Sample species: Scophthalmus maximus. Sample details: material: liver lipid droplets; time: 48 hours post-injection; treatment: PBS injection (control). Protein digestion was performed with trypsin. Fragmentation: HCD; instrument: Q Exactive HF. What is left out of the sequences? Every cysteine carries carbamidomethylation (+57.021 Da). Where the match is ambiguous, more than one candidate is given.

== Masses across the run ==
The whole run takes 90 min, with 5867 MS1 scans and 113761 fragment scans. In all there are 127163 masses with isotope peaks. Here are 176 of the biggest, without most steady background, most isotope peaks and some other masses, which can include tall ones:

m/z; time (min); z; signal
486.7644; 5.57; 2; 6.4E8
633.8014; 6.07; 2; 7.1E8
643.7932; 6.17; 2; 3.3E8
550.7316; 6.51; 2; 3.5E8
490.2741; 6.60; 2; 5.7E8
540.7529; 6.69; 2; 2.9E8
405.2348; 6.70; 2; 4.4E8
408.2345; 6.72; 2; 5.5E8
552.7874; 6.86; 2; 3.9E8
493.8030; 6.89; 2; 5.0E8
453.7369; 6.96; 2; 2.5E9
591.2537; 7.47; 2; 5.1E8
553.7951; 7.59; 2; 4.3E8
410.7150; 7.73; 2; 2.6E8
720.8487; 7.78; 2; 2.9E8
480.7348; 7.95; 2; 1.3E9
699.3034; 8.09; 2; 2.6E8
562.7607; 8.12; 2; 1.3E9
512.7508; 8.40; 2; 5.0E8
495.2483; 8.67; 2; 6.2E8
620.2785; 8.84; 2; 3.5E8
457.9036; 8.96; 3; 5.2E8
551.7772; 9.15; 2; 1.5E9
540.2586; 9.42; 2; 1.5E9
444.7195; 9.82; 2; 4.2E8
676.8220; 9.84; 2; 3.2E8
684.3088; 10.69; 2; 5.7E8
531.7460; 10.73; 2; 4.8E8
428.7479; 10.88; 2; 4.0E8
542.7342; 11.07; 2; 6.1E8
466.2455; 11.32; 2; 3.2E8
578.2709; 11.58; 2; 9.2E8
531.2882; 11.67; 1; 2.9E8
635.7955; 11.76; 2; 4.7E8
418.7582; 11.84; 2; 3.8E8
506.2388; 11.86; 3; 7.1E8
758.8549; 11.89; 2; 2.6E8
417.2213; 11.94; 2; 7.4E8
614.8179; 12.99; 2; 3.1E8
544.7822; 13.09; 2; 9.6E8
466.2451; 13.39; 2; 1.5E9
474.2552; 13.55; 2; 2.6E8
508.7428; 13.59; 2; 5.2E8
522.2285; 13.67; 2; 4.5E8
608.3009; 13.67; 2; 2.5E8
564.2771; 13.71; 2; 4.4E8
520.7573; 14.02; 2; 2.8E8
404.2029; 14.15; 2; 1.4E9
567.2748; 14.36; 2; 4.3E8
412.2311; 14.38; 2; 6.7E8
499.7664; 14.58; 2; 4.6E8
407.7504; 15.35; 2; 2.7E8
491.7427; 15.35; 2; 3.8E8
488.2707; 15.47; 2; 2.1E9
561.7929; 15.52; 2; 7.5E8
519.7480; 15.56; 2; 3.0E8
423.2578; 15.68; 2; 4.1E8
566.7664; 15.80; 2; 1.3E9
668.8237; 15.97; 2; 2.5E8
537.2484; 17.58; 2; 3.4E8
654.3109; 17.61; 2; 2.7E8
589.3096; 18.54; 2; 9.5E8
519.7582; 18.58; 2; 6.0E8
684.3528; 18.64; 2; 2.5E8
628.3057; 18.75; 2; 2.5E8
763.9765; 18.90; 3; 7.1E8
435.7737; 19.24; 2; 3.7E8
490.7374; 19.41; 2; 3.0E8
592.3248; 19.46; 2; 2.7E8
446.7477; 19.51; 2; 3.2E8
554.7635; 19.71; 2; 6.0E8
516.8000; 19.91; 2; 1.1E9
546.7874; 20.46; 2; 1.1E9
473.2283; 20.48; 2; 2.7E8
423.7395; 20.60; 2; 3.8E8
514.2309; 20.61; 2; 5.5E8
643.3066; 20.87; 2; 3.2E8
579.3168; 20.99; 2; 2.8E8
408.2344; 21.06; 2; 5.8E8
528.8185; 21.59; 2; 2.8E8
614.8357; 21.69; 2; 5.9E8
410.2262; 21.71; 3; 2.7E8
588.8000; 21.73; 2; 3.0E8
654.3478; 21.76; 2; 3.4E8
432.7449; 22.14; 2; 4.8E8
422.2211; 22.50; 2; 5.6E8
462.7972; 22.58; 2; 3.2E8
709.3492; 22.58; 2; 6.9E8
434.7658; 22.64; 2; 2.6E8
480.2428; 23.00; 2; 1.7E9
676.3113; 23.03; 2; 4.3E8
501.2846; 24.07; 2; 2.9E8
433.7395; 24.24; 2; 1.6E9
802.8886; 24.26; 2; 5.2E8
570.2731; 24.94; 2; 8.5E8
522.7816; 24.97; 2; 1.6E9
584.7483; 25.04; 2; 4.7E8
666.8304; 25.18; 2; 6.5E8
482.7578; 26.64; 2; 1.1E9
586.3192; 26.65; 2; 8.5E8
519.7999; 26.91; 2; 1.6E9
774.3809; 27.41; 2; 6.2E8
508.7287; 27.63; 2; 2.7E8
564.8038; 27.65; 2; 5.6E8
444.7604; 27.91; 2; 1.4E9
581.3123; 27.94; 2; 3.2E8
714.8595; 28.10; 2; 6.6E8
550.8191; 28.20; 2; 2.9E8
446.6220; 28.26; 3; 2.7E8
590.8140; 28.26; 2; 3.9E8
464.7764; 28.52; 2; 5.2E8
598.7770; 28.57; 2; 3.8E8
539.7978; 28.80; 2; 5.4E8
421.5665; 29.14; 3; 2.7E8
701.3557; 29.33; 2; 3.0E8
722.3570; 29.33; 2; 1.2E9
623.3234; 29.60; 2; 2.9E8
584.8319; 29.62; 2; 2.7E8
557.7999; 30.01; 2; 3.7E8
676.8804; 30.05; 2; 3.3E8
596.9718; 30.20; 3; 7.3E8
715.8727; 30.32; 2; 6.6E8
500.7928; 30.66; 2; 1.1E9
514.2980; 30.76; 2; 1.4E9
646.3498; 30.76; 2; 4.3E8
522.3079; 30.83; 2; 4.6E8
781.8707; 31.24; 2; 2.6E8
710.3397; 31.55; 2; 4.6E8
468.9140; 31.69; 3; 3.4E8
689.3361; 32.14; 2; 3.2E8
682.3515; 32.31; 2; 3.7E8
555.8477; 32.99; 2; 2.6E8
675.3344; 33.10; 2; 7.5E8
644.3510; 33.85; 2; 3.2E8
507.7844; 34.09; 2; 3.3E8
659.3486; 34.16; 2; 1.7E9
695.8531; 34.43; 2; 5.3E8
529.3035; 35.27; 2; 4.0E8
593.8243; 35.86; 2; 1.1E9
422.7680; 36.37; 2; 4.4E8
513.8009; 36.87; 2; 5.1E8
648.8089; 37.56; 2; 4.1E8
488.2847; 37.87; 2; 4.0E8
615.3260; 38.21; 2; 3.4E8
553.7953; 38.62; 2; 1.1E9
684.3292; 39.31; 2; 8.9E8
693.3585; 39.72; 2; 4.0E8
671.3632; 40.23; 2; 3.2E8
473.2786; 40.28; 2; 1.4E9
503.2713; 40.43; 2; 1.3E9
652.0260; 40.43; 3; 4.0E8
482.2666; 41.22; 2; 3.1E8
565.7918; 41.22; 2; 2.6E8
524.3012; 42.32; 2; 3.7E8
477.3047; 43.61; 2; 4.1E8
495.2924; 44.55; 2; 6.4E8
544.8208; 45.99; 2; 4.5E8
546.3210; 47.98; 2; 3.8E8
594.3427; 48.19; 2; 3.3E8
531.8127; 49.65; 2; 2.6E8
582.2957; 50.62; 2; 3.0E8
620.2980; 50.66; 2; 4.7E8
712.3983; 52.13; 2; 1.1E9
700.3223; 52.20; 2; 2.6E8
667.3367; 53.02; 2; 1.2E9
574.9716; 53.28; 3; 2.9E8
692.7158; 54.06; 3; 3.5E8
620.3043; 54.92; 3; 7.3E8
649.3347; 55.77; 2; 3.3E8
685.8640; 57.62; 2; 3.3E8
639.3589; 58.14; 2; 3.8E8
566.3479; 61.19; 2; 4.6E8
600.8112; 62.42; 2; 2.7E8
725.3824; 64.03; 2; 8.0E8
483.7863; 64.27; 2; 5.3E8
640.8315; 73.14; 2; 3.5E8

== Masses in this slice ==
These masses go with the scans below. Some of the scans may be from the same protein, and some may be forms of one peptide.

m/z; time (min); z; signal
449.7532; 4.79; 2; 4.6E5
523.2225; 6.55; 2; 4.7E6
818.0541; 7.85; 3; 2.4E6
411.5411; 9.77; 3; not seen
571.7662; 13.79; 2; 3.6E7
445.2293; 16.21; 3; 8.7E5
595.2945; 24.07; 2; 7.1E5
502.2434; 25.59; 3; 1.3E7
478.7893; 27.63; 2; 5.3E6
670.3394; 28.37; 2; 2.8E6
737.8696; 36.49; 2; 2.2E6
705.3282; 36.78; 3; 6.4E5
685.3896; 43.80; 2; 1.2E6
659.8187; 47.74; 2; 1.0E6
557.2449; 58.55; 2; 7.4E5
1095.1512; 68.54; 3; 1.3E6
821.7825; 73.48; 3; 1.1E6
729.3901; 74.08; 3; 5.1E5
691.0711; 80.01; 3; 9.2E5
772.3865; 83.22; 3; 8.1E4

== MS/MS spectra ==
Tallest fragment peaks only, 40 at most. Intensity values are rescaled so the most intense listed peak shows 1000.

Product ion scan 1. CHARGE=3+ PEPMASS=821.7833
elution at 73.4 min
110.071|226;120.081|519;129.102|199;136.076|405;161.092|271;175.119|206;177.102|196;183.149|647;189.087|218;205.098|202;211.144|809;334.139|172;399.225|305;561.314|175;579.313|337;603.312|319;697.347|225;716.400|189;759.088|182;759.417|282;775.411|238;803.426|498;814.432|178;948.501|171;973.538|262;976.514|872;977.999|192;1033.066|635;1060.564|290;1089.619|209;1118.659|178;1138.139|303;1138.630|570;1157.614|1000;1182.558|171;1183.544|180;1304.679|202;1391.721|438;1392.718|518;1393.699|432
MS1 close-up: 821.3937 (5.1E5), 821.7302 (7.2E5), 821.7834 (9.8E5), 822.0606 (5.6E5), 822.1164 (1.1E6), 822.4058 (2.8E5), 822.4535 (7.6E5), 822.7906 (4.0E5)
Assigned peaks:
Imm-H: 110.071
Imm-F: 120.081
a2: 161.092
y1: 175.119
internal-PL-CO: 183.149
b2: 189.087
internal-PL: 211.144
b4: 399.225
y11²⁺: 579.313
y5: 603.312
y6: 716.400
y22³⁺: 759.088
y22³⁺ M+1: 759.417
y7: 803.426
y15²⁺: 814.432
b10: 973.538
y19²⁺: 976.514
y20²⁺: 1033.066
y10: 1060.564
y21²⁺: 1089.619
y22²⁺: 1138.139
y11: 1157.614
y12: 1304.679
y13: 1391.721
y13 M+1: 1392.718
Suggested sequence: TSPLIGGPIHVSFPSGLSLAEVER (0.99)
Source protein: Beta-1,4-galactosyltransferase (si:dkey-199f5.8, A0A2U9AXA5)

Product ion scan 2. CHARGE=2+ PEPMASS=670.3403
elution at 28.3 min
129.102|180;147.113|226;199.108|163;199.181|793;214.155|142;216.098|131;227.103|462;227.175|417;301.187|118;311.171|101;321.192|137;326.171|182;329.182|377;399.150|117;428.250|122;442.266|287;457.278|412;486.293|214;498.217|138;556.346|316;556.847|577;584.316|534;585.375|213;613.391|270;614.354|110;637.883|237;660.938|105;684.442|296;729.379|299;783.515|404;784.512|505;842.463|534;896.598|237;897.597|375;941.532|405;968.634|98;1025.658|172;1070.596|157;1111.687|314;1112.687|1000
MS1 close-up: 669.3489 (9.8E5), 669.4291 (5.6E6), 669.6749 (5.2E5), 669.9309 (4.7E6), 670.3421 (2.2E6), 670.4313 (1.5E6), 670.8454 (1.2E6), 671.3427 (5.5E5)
Assigned peaks:
y1-H2O: 129.102
y1: 147.113
internal-PEV: 326.171
b4: 399.150
y4: 486.293
b5: 498.217
y10²⁺: 584.316
y5: 614.354
y6: 729.379
y7: 842.463
y8: 941.532
Suggested sequence: GDPEVLDQPELK (0.99)
Source protein: COMM domain-containing protein 3 (COMMD3, A0A2U9CVY9)

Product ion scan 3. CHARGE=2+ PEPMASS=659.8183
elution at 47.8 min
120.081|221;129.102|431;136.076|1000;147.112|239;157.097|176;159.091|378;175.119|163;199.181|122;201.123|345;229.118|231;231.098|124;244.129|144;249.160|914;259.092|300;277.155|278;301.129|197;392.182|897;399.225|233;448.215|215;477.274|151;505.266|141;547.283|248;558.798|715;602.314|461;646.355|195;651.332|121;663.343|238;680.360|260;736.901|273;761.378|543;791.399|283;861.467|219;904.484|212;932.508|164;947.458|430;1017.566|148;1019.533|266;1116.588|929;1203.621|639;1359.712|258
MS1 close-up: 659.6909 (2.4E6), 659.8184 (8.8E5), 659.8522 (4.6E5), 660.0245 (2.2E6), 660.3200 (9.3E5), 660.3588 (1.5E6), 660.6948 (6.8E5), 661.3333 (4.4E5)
Assigned peaks:
Imm-W: 159.091
y1: 175.119
a2: 231.098
b2: 259.092
y4: 448.215
y5: 547.283
y6: 646.355
y7: 761.378
y8: 947.458
Suggested sequence: EELWDVVGTDR (0.99)
Source protein: Retinoic acid receptor responder 3 isoform 2 (SMAX5B_009418, A0A2U9C5Y3)

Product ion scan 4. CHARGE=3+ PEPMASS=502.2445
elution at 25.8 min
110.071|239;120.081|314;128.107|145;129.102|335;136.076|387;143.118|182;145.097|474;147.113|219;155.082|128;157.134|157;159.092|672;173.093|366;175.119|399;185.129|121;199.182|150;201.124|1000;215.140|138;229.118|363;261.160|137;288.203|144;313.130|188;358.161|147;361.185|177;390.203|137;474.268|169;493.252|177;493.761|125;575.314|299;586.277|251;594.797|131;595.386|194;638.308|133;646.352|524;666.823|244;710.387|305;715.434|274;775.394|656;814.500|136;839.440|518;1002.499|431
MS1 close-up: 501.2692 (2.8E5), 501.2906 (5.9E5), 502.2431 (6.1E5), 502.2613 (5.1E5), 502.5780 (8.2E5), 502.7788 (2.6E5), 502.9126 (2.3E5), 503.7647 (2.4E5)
Assigned peaks:
Imm-H: 110.071
Imm-Y: 136.076
a2: 145.097
b2-H2O: 155.082
Imm-W: 159.092
b2: 173.093
y1: 175.119
y4-NH3²⁺: 261.160
y2: 288.203
y9-NH3²⁺: 586.277
y9²⁺: 594.797
y10²⁺: 638.308
y11²⁺: 666.823
y6: 710.387
y7: 839.440
y8: 1002.499
Suggested sequence: ATGSWYEDGHIIR (0.99)
Source protein: Putative complement factor H-like (SMAX5B_005892, A0A2U9BKE5)
Probable second peptide in the scan: DLEATLADR/2 at m/z 502.26, with b2 229.118, b3 358.161, y3 361.185, y4 474.268, y5 575.314, y6 646.352, y7 775.394

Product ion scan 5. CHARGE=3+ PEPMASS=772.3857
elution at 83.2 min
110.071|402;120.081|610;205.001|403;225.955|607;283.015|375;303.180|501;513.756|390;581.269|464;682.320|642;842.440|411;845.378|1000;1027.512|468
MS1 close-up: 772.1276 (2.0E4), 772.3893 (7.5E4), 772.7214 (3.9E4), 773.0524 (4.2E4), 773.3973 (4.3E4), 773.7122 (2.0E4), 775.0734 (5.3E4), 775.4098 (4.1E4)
Assigned peaks:
y2: 303.180
y4: 581.269
y5: 682.320
b8: 842.440
y6: 845.378
b10-NH3: 1027.512
Suggested sequence: DPTNSTLLTTLAELYTYDQR (0.90)
Source protein: Putative microtubule-associated protein futsch-like (SMAX5B_004632, A0A2U9CM94)

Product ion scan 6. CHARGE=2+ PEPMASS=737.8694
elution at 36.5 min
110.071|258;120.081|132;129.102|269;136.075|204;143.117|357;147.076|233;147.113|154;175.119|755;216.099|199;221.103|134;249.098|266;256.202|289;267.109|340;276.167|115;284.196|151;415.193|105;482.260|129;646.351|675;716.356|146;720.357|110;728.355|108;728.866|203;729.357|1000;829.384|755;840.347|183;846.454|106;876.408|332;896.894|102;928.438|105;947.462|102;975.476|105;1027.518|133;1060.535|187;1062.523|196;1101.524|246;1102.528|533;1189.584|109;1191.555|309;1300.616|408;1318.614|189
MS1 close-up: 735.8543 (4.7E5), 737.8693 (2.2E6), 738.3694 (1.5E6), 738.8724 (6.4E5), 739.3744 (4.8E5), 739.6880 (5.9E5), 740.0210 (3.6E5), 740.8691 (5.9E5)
Against scan 3, the neutral mass is about 156.10 Da heavier. Shared peaks include that scan's y1, y6 and y8. Moved by the same mass: that scan's b2 to 415.193 (b3 here).
Assigned peaks:
y1: 175.119
b3: 415.193
y6: 646.351
prec-H2O²⁺: 728.866
prec-NH3²⁺: 729.357
b6: 829.384
y8: 947.462
b8: 1027.518
y9: 1060.535
y10: 1189.584
b11: 1300.616
Suggested sequence: REELWDVVGTDR (0.99)
Source protein: Retinoic acid receptor responder 3 isoform 2 (SMAX5B_009418, A0A2U9C5Y3)

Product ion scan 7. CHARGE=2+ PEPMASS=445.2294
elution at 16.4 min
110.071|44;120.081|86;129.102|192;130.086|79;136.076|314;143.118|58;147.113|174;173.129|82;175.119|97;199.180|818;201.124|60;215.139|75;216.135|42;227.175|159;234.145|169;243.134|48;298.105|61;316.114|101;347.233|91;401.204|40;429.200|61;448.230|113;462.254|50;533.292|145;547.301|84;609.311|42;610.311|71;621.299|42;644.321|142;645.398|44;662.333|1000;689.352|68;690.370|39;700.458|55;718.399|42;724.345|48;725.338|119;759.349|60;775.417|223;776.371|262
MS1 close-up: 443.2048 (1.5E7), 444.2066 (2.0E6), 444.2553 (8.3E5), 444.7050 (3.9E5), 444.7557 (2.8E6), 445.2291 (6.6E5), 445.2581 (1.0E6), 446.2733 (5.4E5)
Assigned peaks:
y1: 175.119
y3: 448.230
y4: 547.301
y5-H2O: 644.321
y5: 662.333
y6-NH3: 759.349
y6: 776.371
Suggested sequence: INDVSWR (0.95)
Source protein: COMM domain-containing protein 3 (COMMD3, A0A2U9CVY9)

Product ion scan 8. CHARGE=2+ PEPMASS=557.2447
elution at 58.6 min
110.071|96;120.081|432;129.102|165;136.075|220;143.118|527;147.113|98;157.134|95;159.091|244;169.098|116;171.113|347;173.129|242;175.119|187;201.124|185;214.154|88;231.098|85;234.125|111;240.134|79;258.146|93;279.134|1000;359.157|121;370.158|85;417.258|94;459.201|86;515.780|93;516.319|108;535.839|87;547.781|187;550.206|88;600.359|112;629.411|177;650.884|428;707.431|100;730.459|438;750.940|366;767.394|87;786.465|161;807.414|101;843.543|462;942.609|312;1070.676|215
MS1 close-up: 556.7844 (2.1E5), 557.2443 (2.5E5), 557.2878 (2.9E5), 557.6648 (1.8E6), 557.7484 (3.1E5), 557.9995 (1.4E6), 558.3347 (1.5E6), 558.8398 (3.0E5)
Assigned peaks:
Imm-F: 120.081
Imm-Y: 136.075
Imm-W: 159.091
a2: 234.125
y2: 279.134
b4: 550.206
Suggested sequence: NFQCVWPY (0.35) or anything else (0.65)
Source protein: Putative complement factor H-like (SMAX5B_005892, A0A2U9BKE5), if the peptide is right

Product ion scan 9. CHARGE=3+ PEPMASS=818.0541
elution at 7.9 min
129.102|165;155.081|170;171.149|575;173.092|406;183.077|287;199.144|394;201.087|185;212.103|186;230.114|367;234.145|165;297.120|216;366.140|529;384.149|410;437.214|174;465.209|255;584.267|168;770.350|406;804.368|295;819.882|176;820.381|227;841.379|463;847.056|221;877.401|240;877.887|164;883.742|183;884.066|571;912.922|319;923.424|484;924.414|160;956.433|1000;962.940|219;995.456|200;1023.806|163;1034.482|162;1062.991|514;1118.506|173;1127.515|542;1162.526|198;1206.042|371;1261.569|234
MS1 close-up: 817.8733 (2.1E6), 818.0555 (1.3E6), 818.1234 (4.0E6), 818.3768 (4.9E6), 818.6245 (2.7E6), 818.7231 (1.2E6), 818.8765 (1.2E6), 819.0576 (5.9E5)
Assigned peaks:
a2: 171.149
b2: 199.144
y7: 770.350
y17²⁺: 819.882
y17²⁺ M+1: 820.381
y18²⁺: 877.401
y19²⁺: 912.922
y20²⁺: 956.433
y22²⁺: 1034.482
y23²⁺: 1062.991
y24-H2O²⁺: 1118.506
y24²⁺: 1127.515
Suggested sequence: VVEGGVSADVGTGTTSAGHGTQHGDR (0.90)
Source protein: Putative complement factor H-like (SMAX5B_005892, A0A2U9BKE5)

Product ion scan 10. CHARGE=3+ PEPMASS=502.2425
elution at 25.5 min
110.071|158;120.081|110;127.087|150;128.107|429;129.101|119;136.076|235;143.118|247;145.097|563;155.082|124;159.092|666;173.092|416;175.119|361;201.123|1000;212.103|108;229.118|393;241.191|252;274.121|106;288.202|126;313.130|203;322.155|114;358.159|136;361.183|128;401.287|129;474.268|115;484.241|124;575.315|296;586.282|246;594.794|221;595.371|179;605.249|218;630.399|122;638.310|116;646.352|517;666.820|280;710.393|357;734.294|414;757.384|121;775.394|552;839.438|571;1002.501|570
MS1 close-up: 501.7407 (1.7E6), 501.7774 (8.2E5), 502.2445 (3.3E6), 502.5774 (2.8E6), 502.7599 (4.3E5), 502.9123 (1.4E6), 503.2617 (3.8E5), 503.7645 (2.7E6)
The same precursor as scan 4 and at about the same time. Recurring here: that scan's y1, y2, y6, y7, y8, y9²⁺, y10²⁺ and y11²⁺.
Assigned peaks:
Imm-H: 110.071
Imm-Y: 136.076
a2: 145.097
b2-H2O: 155.082
Imm-W: 159.092
b2: 173.092
y1: 175.119
b3-H2O: 212.103
internal-SW: 274.121
y2: 288.202
y3: 401.287
y9-NH3²⁺: 586.282
y9²⁺: 594.794
y5: 595.371
y10²⁺: 638.310
y11²⁺: 666.820
y6: 710.393
y7: 839.438
y8: 1002.501
Suggested sequence: ATGSWYEDGHIIR (0.99)
Source protein: Putative complement factor H-like (SMAX5B_005892, A0A2U9BKE5)
Probable second peptide in the scan: DLEATLADR/2 at m/z 502.25, with b2 229.118, b3 358.159, y3 361.183, y4 474.268, y5 575.315, y6 646.352, y7 775.394

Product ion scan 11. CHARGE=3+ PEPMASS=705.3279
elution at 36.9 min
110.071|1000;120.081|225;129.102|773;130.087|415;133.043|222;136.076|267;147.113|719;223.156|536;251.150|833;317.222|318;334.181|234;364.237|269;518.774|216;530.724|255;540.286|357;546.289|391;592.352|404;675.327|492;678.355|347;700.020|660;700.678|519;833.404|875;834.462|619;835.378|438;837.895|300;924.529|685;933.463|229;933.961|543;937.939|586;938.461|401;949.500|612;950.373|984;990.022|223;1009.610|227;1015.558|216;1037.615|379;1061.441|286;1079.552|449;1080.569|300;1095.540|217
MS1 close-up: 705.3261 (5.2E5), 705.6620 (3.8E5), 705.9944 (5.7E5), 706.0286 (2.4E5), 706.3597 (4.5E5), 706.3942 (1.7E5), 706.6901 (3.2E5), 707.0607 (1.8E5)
Assigned peaks:
Imm-H: 110.071
y1-H2O: 129.102
y1-NH3: 130.087
Imm-C(cam): 133.043
y1: 147.113
y3: 317.222
b3: 364.237
b9²⁺: 518.774
y9-H2O²⁺: 530.724
y5: 546.289
b5: 592.352
y6: 675.327
b7: 834.462
b8: 949.500
y8: 950.373
y9-NH3: 1061.441
Suggested sequence: LLHLDLEDSQDCENDAVK (0.99)
Source protein: Putative complement C1s subcomponent-like (LOC118314842, A0A2U9AXU9)

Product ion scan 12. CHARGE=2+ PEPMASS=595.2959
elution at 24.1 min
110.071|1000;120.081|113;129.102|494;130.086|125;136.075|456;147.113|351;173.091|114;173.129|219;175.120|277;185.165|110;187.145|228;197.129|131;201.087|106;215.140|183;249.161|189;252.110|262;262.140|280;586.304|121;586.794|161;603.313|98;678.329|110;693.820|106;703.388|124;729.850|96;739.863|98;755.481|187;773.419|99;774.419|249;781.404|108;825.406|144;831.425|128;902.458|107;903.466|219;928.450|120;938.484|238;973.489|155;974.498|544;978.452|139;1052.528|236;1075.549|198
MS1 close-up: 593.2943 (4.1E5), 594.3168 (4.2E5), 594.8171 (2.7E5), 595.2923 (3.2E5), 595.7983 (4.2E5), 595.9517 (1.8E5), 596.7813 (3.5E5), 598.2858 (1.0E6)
Assigned peaks:
Imm-H: 110.071
Imm-F: 120.081
y1-H2O: 129.102
y1-NH3: 130.086
y1: 147.113
b2: 252.110
y2: 262.140
y6: 678.329
b7-H2O: 781.404
y7: 825.406
b8: 928.450
y8: 938.484
y9: 1052.528
Suggested sequence: HNLFSSIEDK (0.99)
Source protein: Putative microtubule-associated protein futsch-like (SMAX5B_004632, A0A2U9CM94)

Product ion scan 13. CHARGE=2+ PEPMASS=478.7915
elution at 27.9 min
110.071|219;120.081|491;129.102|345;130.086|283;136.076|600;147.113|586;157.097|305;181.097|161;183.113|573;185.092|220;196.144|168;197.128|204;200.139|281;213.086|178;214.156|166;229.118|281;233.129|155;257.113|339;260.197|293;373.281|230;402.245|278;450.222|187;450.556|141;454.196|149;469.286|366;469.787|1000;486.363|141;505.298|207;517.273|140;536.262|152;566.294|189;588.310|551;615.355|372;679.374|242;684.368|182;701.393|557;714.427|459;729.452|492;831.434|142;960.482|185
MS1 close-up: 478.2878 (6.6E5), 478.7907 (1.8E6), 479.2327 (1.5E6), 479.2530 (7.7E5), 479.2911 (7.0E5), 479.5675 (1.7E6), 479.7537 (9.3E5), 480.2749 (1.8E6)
Assigned peaks:
y1-H2O: 129.102
y1-NH3: 130.086
y1: 147.113
a2: 200.139
y2: 260.197
y3: 373.281
b4-NH3: 454.196
prec-H2O²⁺: 469.787
y4: 486.363
b5-H2O: 566.294
b6-H2O: 679.374
y6: 729.452
Suggested sequence: QVDQILLK (0.85) or QVDQLLIK (0.10)
I/L variants: identical fragment masses.
Source protein: COMM domain-containing protein 3 (COMMD3, A0A2U9CVY9)

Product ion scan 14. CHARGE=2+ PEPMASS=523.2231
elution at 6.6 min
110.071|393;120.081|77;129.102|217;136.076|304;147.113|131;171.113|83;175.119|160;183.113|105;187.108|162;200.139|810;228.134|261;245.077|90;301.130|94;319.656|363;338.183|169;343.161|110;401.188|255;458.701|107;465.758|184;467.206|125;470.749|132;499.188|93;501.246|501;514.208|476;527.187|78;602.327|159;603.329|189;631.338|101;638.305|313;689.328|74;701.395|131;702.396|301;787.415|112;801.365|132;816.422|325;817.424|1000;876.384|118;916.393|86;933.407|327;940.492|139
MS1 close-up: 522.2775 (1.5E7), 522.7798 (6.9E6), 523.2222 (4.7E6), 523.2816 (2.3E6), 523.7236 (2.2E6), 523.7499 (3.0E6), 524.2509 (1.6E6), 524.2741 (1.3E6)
Assigned peaks:
Imm-H: 110.071
Imm-Y: 136.076
y1: 175.119
b2: 245.077
y4²⁺: 319.656
y2: 338.183
y5²⁺: 401.188
y6²⁺: 458.701
y3: 501.246
b4-H2O: 527.187
y4: 638.305
y5: 801.365
y6: 916.393
Suggested sequence: EDYHYYR (0.99)
Source protein: Putative complement factor H-like (SMAX5B_005892, A0A2U9BKE5)
Probable second peptide in the scan: NLDVSRPDK/2 at m/z 522.28, with y1 147.113, b2 228.134, b3 343.161, y5 602.327, y6 701.395, y7 816.422

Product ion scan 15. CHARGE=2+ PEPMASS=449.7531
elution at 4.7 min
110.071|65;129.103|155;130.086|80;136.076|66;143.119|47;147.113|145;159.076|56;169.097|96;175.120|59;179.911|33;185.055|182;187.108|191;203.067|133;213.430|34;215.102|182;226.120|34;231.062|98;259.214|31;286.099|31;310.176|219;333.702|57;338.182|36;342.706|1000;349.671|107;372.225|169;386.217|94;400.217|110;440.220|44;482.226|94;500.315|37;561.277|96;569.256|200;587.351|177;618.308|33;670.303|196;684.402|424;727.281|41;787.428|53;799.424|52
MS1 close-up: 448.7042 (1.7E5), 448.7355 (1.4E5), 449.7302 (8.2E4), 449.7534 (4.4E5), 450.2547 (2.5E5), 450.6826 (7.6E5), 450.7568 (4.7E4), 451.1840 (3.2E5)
Assigned peaks:
y1-H2O: 129.103
y1-NH3: 130.086
y1: 147.113
a2: 187.108
b2: 215.102
y6-H2O²⁺: 333.702
y6²⁺: 342.706
y3: 372.225
y7²⁺: 400.217
y4: 500.315
y5: 587.351
y6: 684.402
y7: 799.424
Suggested sequence: VDPSKPQK (0.98)
Source protein: Chromosome 15 open reading frame 48 (C15orf48, A0A8D3DRR0)

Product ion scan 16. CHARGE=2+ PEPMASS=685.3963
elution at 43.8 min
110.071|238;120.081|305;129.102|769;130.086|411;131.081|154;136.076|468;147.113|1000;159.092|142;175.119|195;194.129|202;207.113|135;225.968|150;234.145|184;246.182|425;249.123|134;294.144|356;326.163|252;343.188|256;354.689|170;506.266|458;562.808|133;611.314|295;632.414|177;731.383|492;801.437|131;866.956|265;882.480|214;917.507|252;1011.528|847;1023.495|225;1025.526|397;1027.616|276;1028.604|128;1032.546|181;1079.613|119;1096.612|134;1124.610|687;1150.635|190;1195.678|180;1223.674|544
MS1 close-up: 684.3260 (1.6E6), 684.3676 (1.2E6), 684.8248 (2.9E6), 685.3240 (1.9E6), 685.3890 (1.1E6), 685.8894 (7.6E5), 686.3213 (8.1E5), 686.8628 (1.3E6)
Assigned peaks:
y1-H2O: 129.102
y1-NH3: 130.086
y1: 147.113
Imm-W: 159.092
y2: 246.182
b2-NH3: 326.163
b2: 343.188
b8²⁺: 506.266
b9²⁺: 562.808
b7: 882.480
b8: 1011.528
a9: 1096.612
b9: 1124.610
a10: 1195.678
b10: 1223.674
Suggested sequence: WRPVETLELVK (0.99)
Source protein: Chromosome 15 open reading frame 48 (C15orf48, A0A8D3DRR0)
Probable second peptide in the scan: ERPDLPPVQYEPVLCSR/3 at m/z 685.68, with y1 175.119, b5 611.314, y6 731.383, y8 1023.495, b9 1032.546

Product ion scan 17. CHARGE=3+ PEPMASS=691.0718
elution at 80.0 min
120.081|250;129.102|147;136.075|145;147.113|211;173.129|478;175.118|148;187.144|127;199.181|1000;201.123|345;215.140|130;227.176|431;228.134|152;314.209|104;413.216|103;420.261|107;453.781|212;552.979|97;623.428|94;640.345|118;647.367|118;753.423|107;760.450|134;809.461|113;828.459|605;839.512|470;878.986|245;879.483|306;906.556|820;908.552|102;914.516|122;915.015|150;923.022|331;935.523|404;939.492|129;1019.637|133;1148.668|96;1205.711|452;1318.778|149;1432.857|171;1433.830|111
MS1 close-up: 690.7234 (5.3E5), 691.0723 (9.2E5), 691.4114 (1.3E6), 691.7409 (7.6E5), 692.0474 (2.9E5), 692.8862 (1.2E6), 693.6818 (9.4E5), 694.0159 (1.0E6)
Assigned peaks:
y1-H2O: 129.102
y1: 147.113
y3²⁺: 187.144
a2: 199.181
b2: 227.176
internal-LN: 228.134
internal-LNAN: 413.216
y7²⁺: 453.781
y5: 623.428
internal-PWHLL: 647.367
b8: 753.423
internal-PWHLLI: 760.450
y14²⁺: 809.461
y7: 906.556
y17-NH3²⁺: 914.516
y17-NH3²⁺ M+1: 915.015
y17²⁺: 923.022
y8: 1019.637
y9: 1148.668
y10: 1205.711
y11: 1318.778
Suggested sequence: ILGGLNANLGEIPWHLLIK (0.99)
Source protein: Putative complement C1s subcomponent-like (LOC118314842, A0A2U9AXU9)

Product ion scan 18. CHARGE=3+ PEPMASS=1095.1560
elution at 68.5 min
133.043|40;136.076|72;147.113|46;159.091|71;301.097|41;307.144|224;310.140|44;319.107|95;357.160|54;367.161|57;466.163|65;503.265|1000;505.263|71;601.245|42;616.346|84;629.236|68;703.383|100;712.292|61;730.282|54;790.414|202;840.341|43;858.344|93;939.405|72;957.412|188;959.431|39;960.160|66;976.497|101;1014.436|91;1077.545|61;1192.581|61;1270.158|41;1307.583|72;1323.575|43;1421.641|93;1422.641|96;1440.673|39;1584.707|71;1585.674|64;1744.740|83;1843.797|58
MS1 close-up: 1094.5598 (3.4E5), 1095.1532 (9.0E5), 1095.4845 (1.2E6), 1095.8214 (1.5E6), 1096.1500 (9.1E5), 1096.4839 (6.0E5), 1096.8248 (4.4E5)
Assigned peaks:
a1: 133.043
Imm-Y: 136.076
y1: 147.113
Imm-W: 159.091
b3-H2O: 301.097
y2: 307.144
b3: 319.107
internal-PVC: 357.160
y4: 503.265
a5: 601.245
y5: 616.346
b5: 629.236
y6: 703.383
b6: 730.282
y7: 790.414
b7-H2O: 840.341
b7: 858.344
b8-H2O: 939.405
b8: 957.412
y8: 976.497
b9: 1014.436
y9: 1077.545
y10: 1192.581
y11: 1307.583
b12-H2O: 1323.575
y12: 1421.641
b13-H2O: 1422.641
b13: 1440.673
y13: 1584.707
y14: 1744.740
y15: 1843.797
Suggested sequence: CSAFYTQVGPETVVCYNDDTWSSLPVCK (0.99)
Source protein: Putative complement factor H-like (SMAX5B_005892, A0A2U9BKE5)

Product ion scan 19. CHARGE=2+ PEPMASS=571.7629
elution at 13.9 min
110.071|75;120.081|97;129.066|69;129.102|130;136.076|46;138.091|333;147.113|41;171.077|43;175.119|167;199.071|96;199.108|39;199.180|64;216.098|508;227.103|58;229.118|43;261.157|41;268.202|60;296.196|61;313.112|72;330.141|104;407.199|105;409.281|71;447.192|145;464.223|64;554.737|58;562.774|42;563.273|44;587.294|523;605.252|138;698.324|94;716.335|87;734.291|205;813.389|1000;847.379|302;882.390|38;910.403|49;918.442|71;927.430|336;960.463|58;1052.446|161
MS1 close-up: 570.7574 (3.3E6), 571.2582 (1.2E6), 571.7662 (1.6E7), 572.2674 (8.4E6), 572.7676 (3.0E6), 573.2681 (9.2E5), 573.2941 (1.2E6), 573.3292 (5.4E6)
Assigned peaks:
y1: 175.119
b2-NH3: 199.071
internal-PE-CO: 199.108
b2: 216.098
internal-PE: 227.103
b3-NH3: 313.112
b3: 330.141
y6²⁺: 407.199
y7²⁺: 464.223
y4: 587.294
y5-H2O: 698.324
y5: 716.335
y6: 813.389
y7-NH3: 910.403
y7: 927.430
Suggested sequence: TNNPEPWER (0.99)
Source protein: Chromosome 15 open reading frame 48 (C15orf48, A0A8D3DRR0)

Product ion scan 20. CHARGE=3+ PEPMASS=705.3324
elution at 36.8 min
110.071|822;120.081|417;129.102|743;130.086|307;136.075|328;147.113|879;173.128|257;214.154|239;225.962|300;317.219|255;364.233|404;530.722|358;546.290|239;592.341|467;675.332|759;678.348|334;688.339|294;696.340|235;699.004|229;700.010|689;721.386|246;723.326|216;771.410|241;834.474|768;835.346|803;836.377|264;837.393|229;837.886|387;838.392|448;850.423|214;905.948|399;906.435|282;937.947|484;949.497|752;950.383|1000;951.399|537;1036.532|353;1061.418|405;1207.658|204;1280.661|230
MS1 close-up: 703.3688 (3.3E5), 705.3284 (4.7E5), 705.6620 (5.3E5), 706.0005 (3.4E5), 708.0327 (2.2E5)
The same precursor as scan 11 and at about the same time. Shared peaks include scan 11's b5, b7, b8, y1, y3, y5, y6 and y8.
Assigned peaks:
Imm-H: 110.071
y1-H2O: 129.102
y1-NH3: 130.086
y1: 147.113
y3: 317.219
b3: 364.233
y9-H2O²⁺: 530.722
y5: 546.290
b5: 592.341
y6: 675.332
b7: 834.474
b8: 949.497
y8: 950.383
b9: 1036.532
y9-NH3: 1061.418
Suggested sequence: LLHLDLEDSQDCENDAVK (0.99)
Source protein: Putative complement C1s subcomponent-like (LOC118314842, A0A2U9AXU9)

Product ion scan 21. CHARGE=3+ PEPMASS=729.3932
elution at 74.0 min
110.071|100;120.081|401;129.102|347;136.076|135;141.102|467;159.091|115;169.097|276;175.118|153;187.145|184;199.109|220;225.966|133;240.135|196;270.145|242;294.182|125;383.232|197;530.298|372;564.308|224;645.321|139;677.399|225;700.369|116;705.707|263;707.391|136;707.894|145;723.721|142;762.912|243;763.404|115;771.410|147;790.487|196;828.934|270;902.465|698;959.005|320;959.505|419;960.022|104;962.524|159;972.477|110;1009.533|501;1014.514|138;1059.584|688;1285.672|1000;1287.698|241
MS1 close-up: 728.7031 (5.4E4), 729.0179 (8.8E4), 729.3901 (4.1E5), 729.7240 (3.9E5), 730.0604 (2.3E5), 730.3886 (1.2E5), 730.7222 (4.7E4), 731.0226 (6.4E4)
Assigned peaks:
Imm-F: 120.081
a2: 141.102
b2: 169.097
y1: 175.118
internal-PT: 199.109
b3: 270.145
b4: 383.232
b5: 530.298
y4: 564.308
b6: 645.321
y5: 677.399
y18³⁺: 705.707
y12²⁺: 707.391
y12²⁺ M+1: 707.894
prec-NH3³⁺: 723.721
y13-NH3²⁺: 762.912
y13²⁺: 771.410
y6: 790.487
y14²⁺: 828.934
y15²⁺: 902.465
y16²⁺: 959.005
y16²⁺ M+1: 959.505
y8: 962.524
y17²⁺: 1009.533
y9: 1059.584
y11: 1285.672
Suggested sequence: APTLFDQKPEPGDLIEIFR (0.90)
Source protein: Retinoic acid receptor responder 3 isoform 2 (SMAX5B_009418, A0A2U9C5Y3)

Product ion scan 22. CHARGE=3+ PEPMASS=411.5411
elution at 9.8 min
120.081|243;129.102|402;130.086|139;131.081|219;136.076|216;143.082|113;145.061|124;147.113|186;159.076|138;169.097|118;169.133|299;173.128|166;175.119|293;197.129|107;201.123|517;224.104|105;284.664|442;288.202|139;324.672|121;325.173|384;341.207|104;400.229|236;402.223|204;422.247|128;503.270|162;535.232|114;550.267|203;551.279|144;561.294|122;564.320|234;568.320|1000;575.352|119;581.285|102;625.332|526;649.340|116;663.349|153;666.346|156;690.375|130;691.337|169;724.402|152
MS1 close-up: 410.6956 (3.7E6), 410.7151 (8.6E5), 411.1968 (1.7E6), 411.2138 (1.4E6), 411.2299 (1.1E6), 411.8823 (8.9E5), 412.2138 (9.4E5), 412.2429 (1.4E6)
Assigned peaks: -
Suggested sequence: no confident match

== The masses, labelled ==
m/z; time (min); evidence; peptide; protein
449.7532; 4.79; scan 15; VDPSKPQK; C15orf48
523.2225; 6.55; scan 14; EDYHYYR; Putative complement factor H-like (A0A2U9BKE5)
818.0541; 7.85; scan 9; VVEGGVSADVGTGTTSAGHGTQHGDR; Putative complement factor H-like (A0A2U9BKE5)
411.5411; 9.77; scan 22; no label; -
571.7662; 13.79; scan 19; TNNPEPWER; C15orf48
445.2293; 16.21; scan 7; INDVSWR; COMMD3
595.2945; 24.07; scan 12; HNLFSSIEDK; Putative microtubule-associated protein futsch-like (A0A2U9CM94)
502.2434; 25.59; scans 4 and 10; ATGSWYEDGHIIR; Putative complement factor H-like (A0A2U9BKE5)
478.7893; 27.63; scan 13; QVDQILLK; COMMD3
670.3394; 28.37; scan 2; GDPEVLDQPELK; COMMD3
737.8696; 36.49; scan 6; REELWDVVGTDR; Retinoic acid receptor responder 3 isoform 2 (A0A2U9C5Y3)
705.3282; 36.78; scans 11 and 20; LLHLDLEDSQDCENDAVK; Putative complement C1s subcomponent-like (A0A2U9AXU9)
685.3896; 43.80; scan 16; WRPVETLELVK; C15orf48
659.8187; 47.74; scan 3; EELWDVVGTDR; Retinoic acid receptor responder 3 isoform 2 (A0A2U9C5Y3)
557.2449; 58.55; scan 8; NFQCVWPY (only a guess); Putative complement factor H-like (A0A2U9BKE5), if the peptide is right
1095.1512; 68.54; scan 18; CSAFYTQVGPETVVCYNDDTWSSLPVCK; Putative complement factor H-like (A0A2U9BKE5)
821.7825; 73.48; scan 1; TSPLIGGPIHVSFPSGLSLAEVER; si:dkey-199f5.8
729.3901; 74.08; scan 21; APTLFDQKPEPGDLIEIFR; Retinoic acid receptor responder 3 isoform 2 (A0A2U9C5Y3)
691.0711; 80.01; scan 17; ILGGLNANLGEIPWHLLIK; Putative complement C1s subcomponent-like (A0A2U9AXU9)
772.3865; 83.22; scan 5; DPTNSTLLTTLAELYTYDQR; Putative microtubule-associated protein futsch-like (A0A2U9CM94)

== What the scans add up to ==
- Scans 2, 7 and 13: 3 peptides of COMM domain-containing protein 3 (COMMD3, A0A2U9CVY9). These scans cover residues 47-66 and 131-137 of its 199 residues.
- Scans 3, 6 and 21: 3 peptides of Retinoic acid receptor responder 3 isoform 2 (SMAX5B_009418, A0A2U9C5Y3). These scans cover residues 2-20 and 64-75 of its 172 residues.
- Scans 4, 9, 10, 14 and 18: 4 peptides of Putative complement factor H-like (SMAX5B_005892, A0A2U9BKE5). These scans cover residues 99-111, 211-236, 277-304 and 360-366 of its 382 residues. Scan 8 may belong here too.
- Scans 5 and 12: 2 peptides of Putative microtubule-associated protein futsch-like (SMAX5B_004632, A0A2U9CM94). These scans cover residues 503-522 and 545-554 of its 3461 residues.
- Scans 11, 17 and 20: 2 peptides of Putative complement C1s subcomponent-like (LOC118314842, A0A2U9AXU9). These scans cover residues 54-71 and 439-457 of its 692 residues.
- Scans 15, 16 and 19: 3 peptides of Chromosome 15 open reading frame 48 (C15orf48, A0A8D3DRR0). These scans cover residues 27-43 and 51-61 of its 65 residues.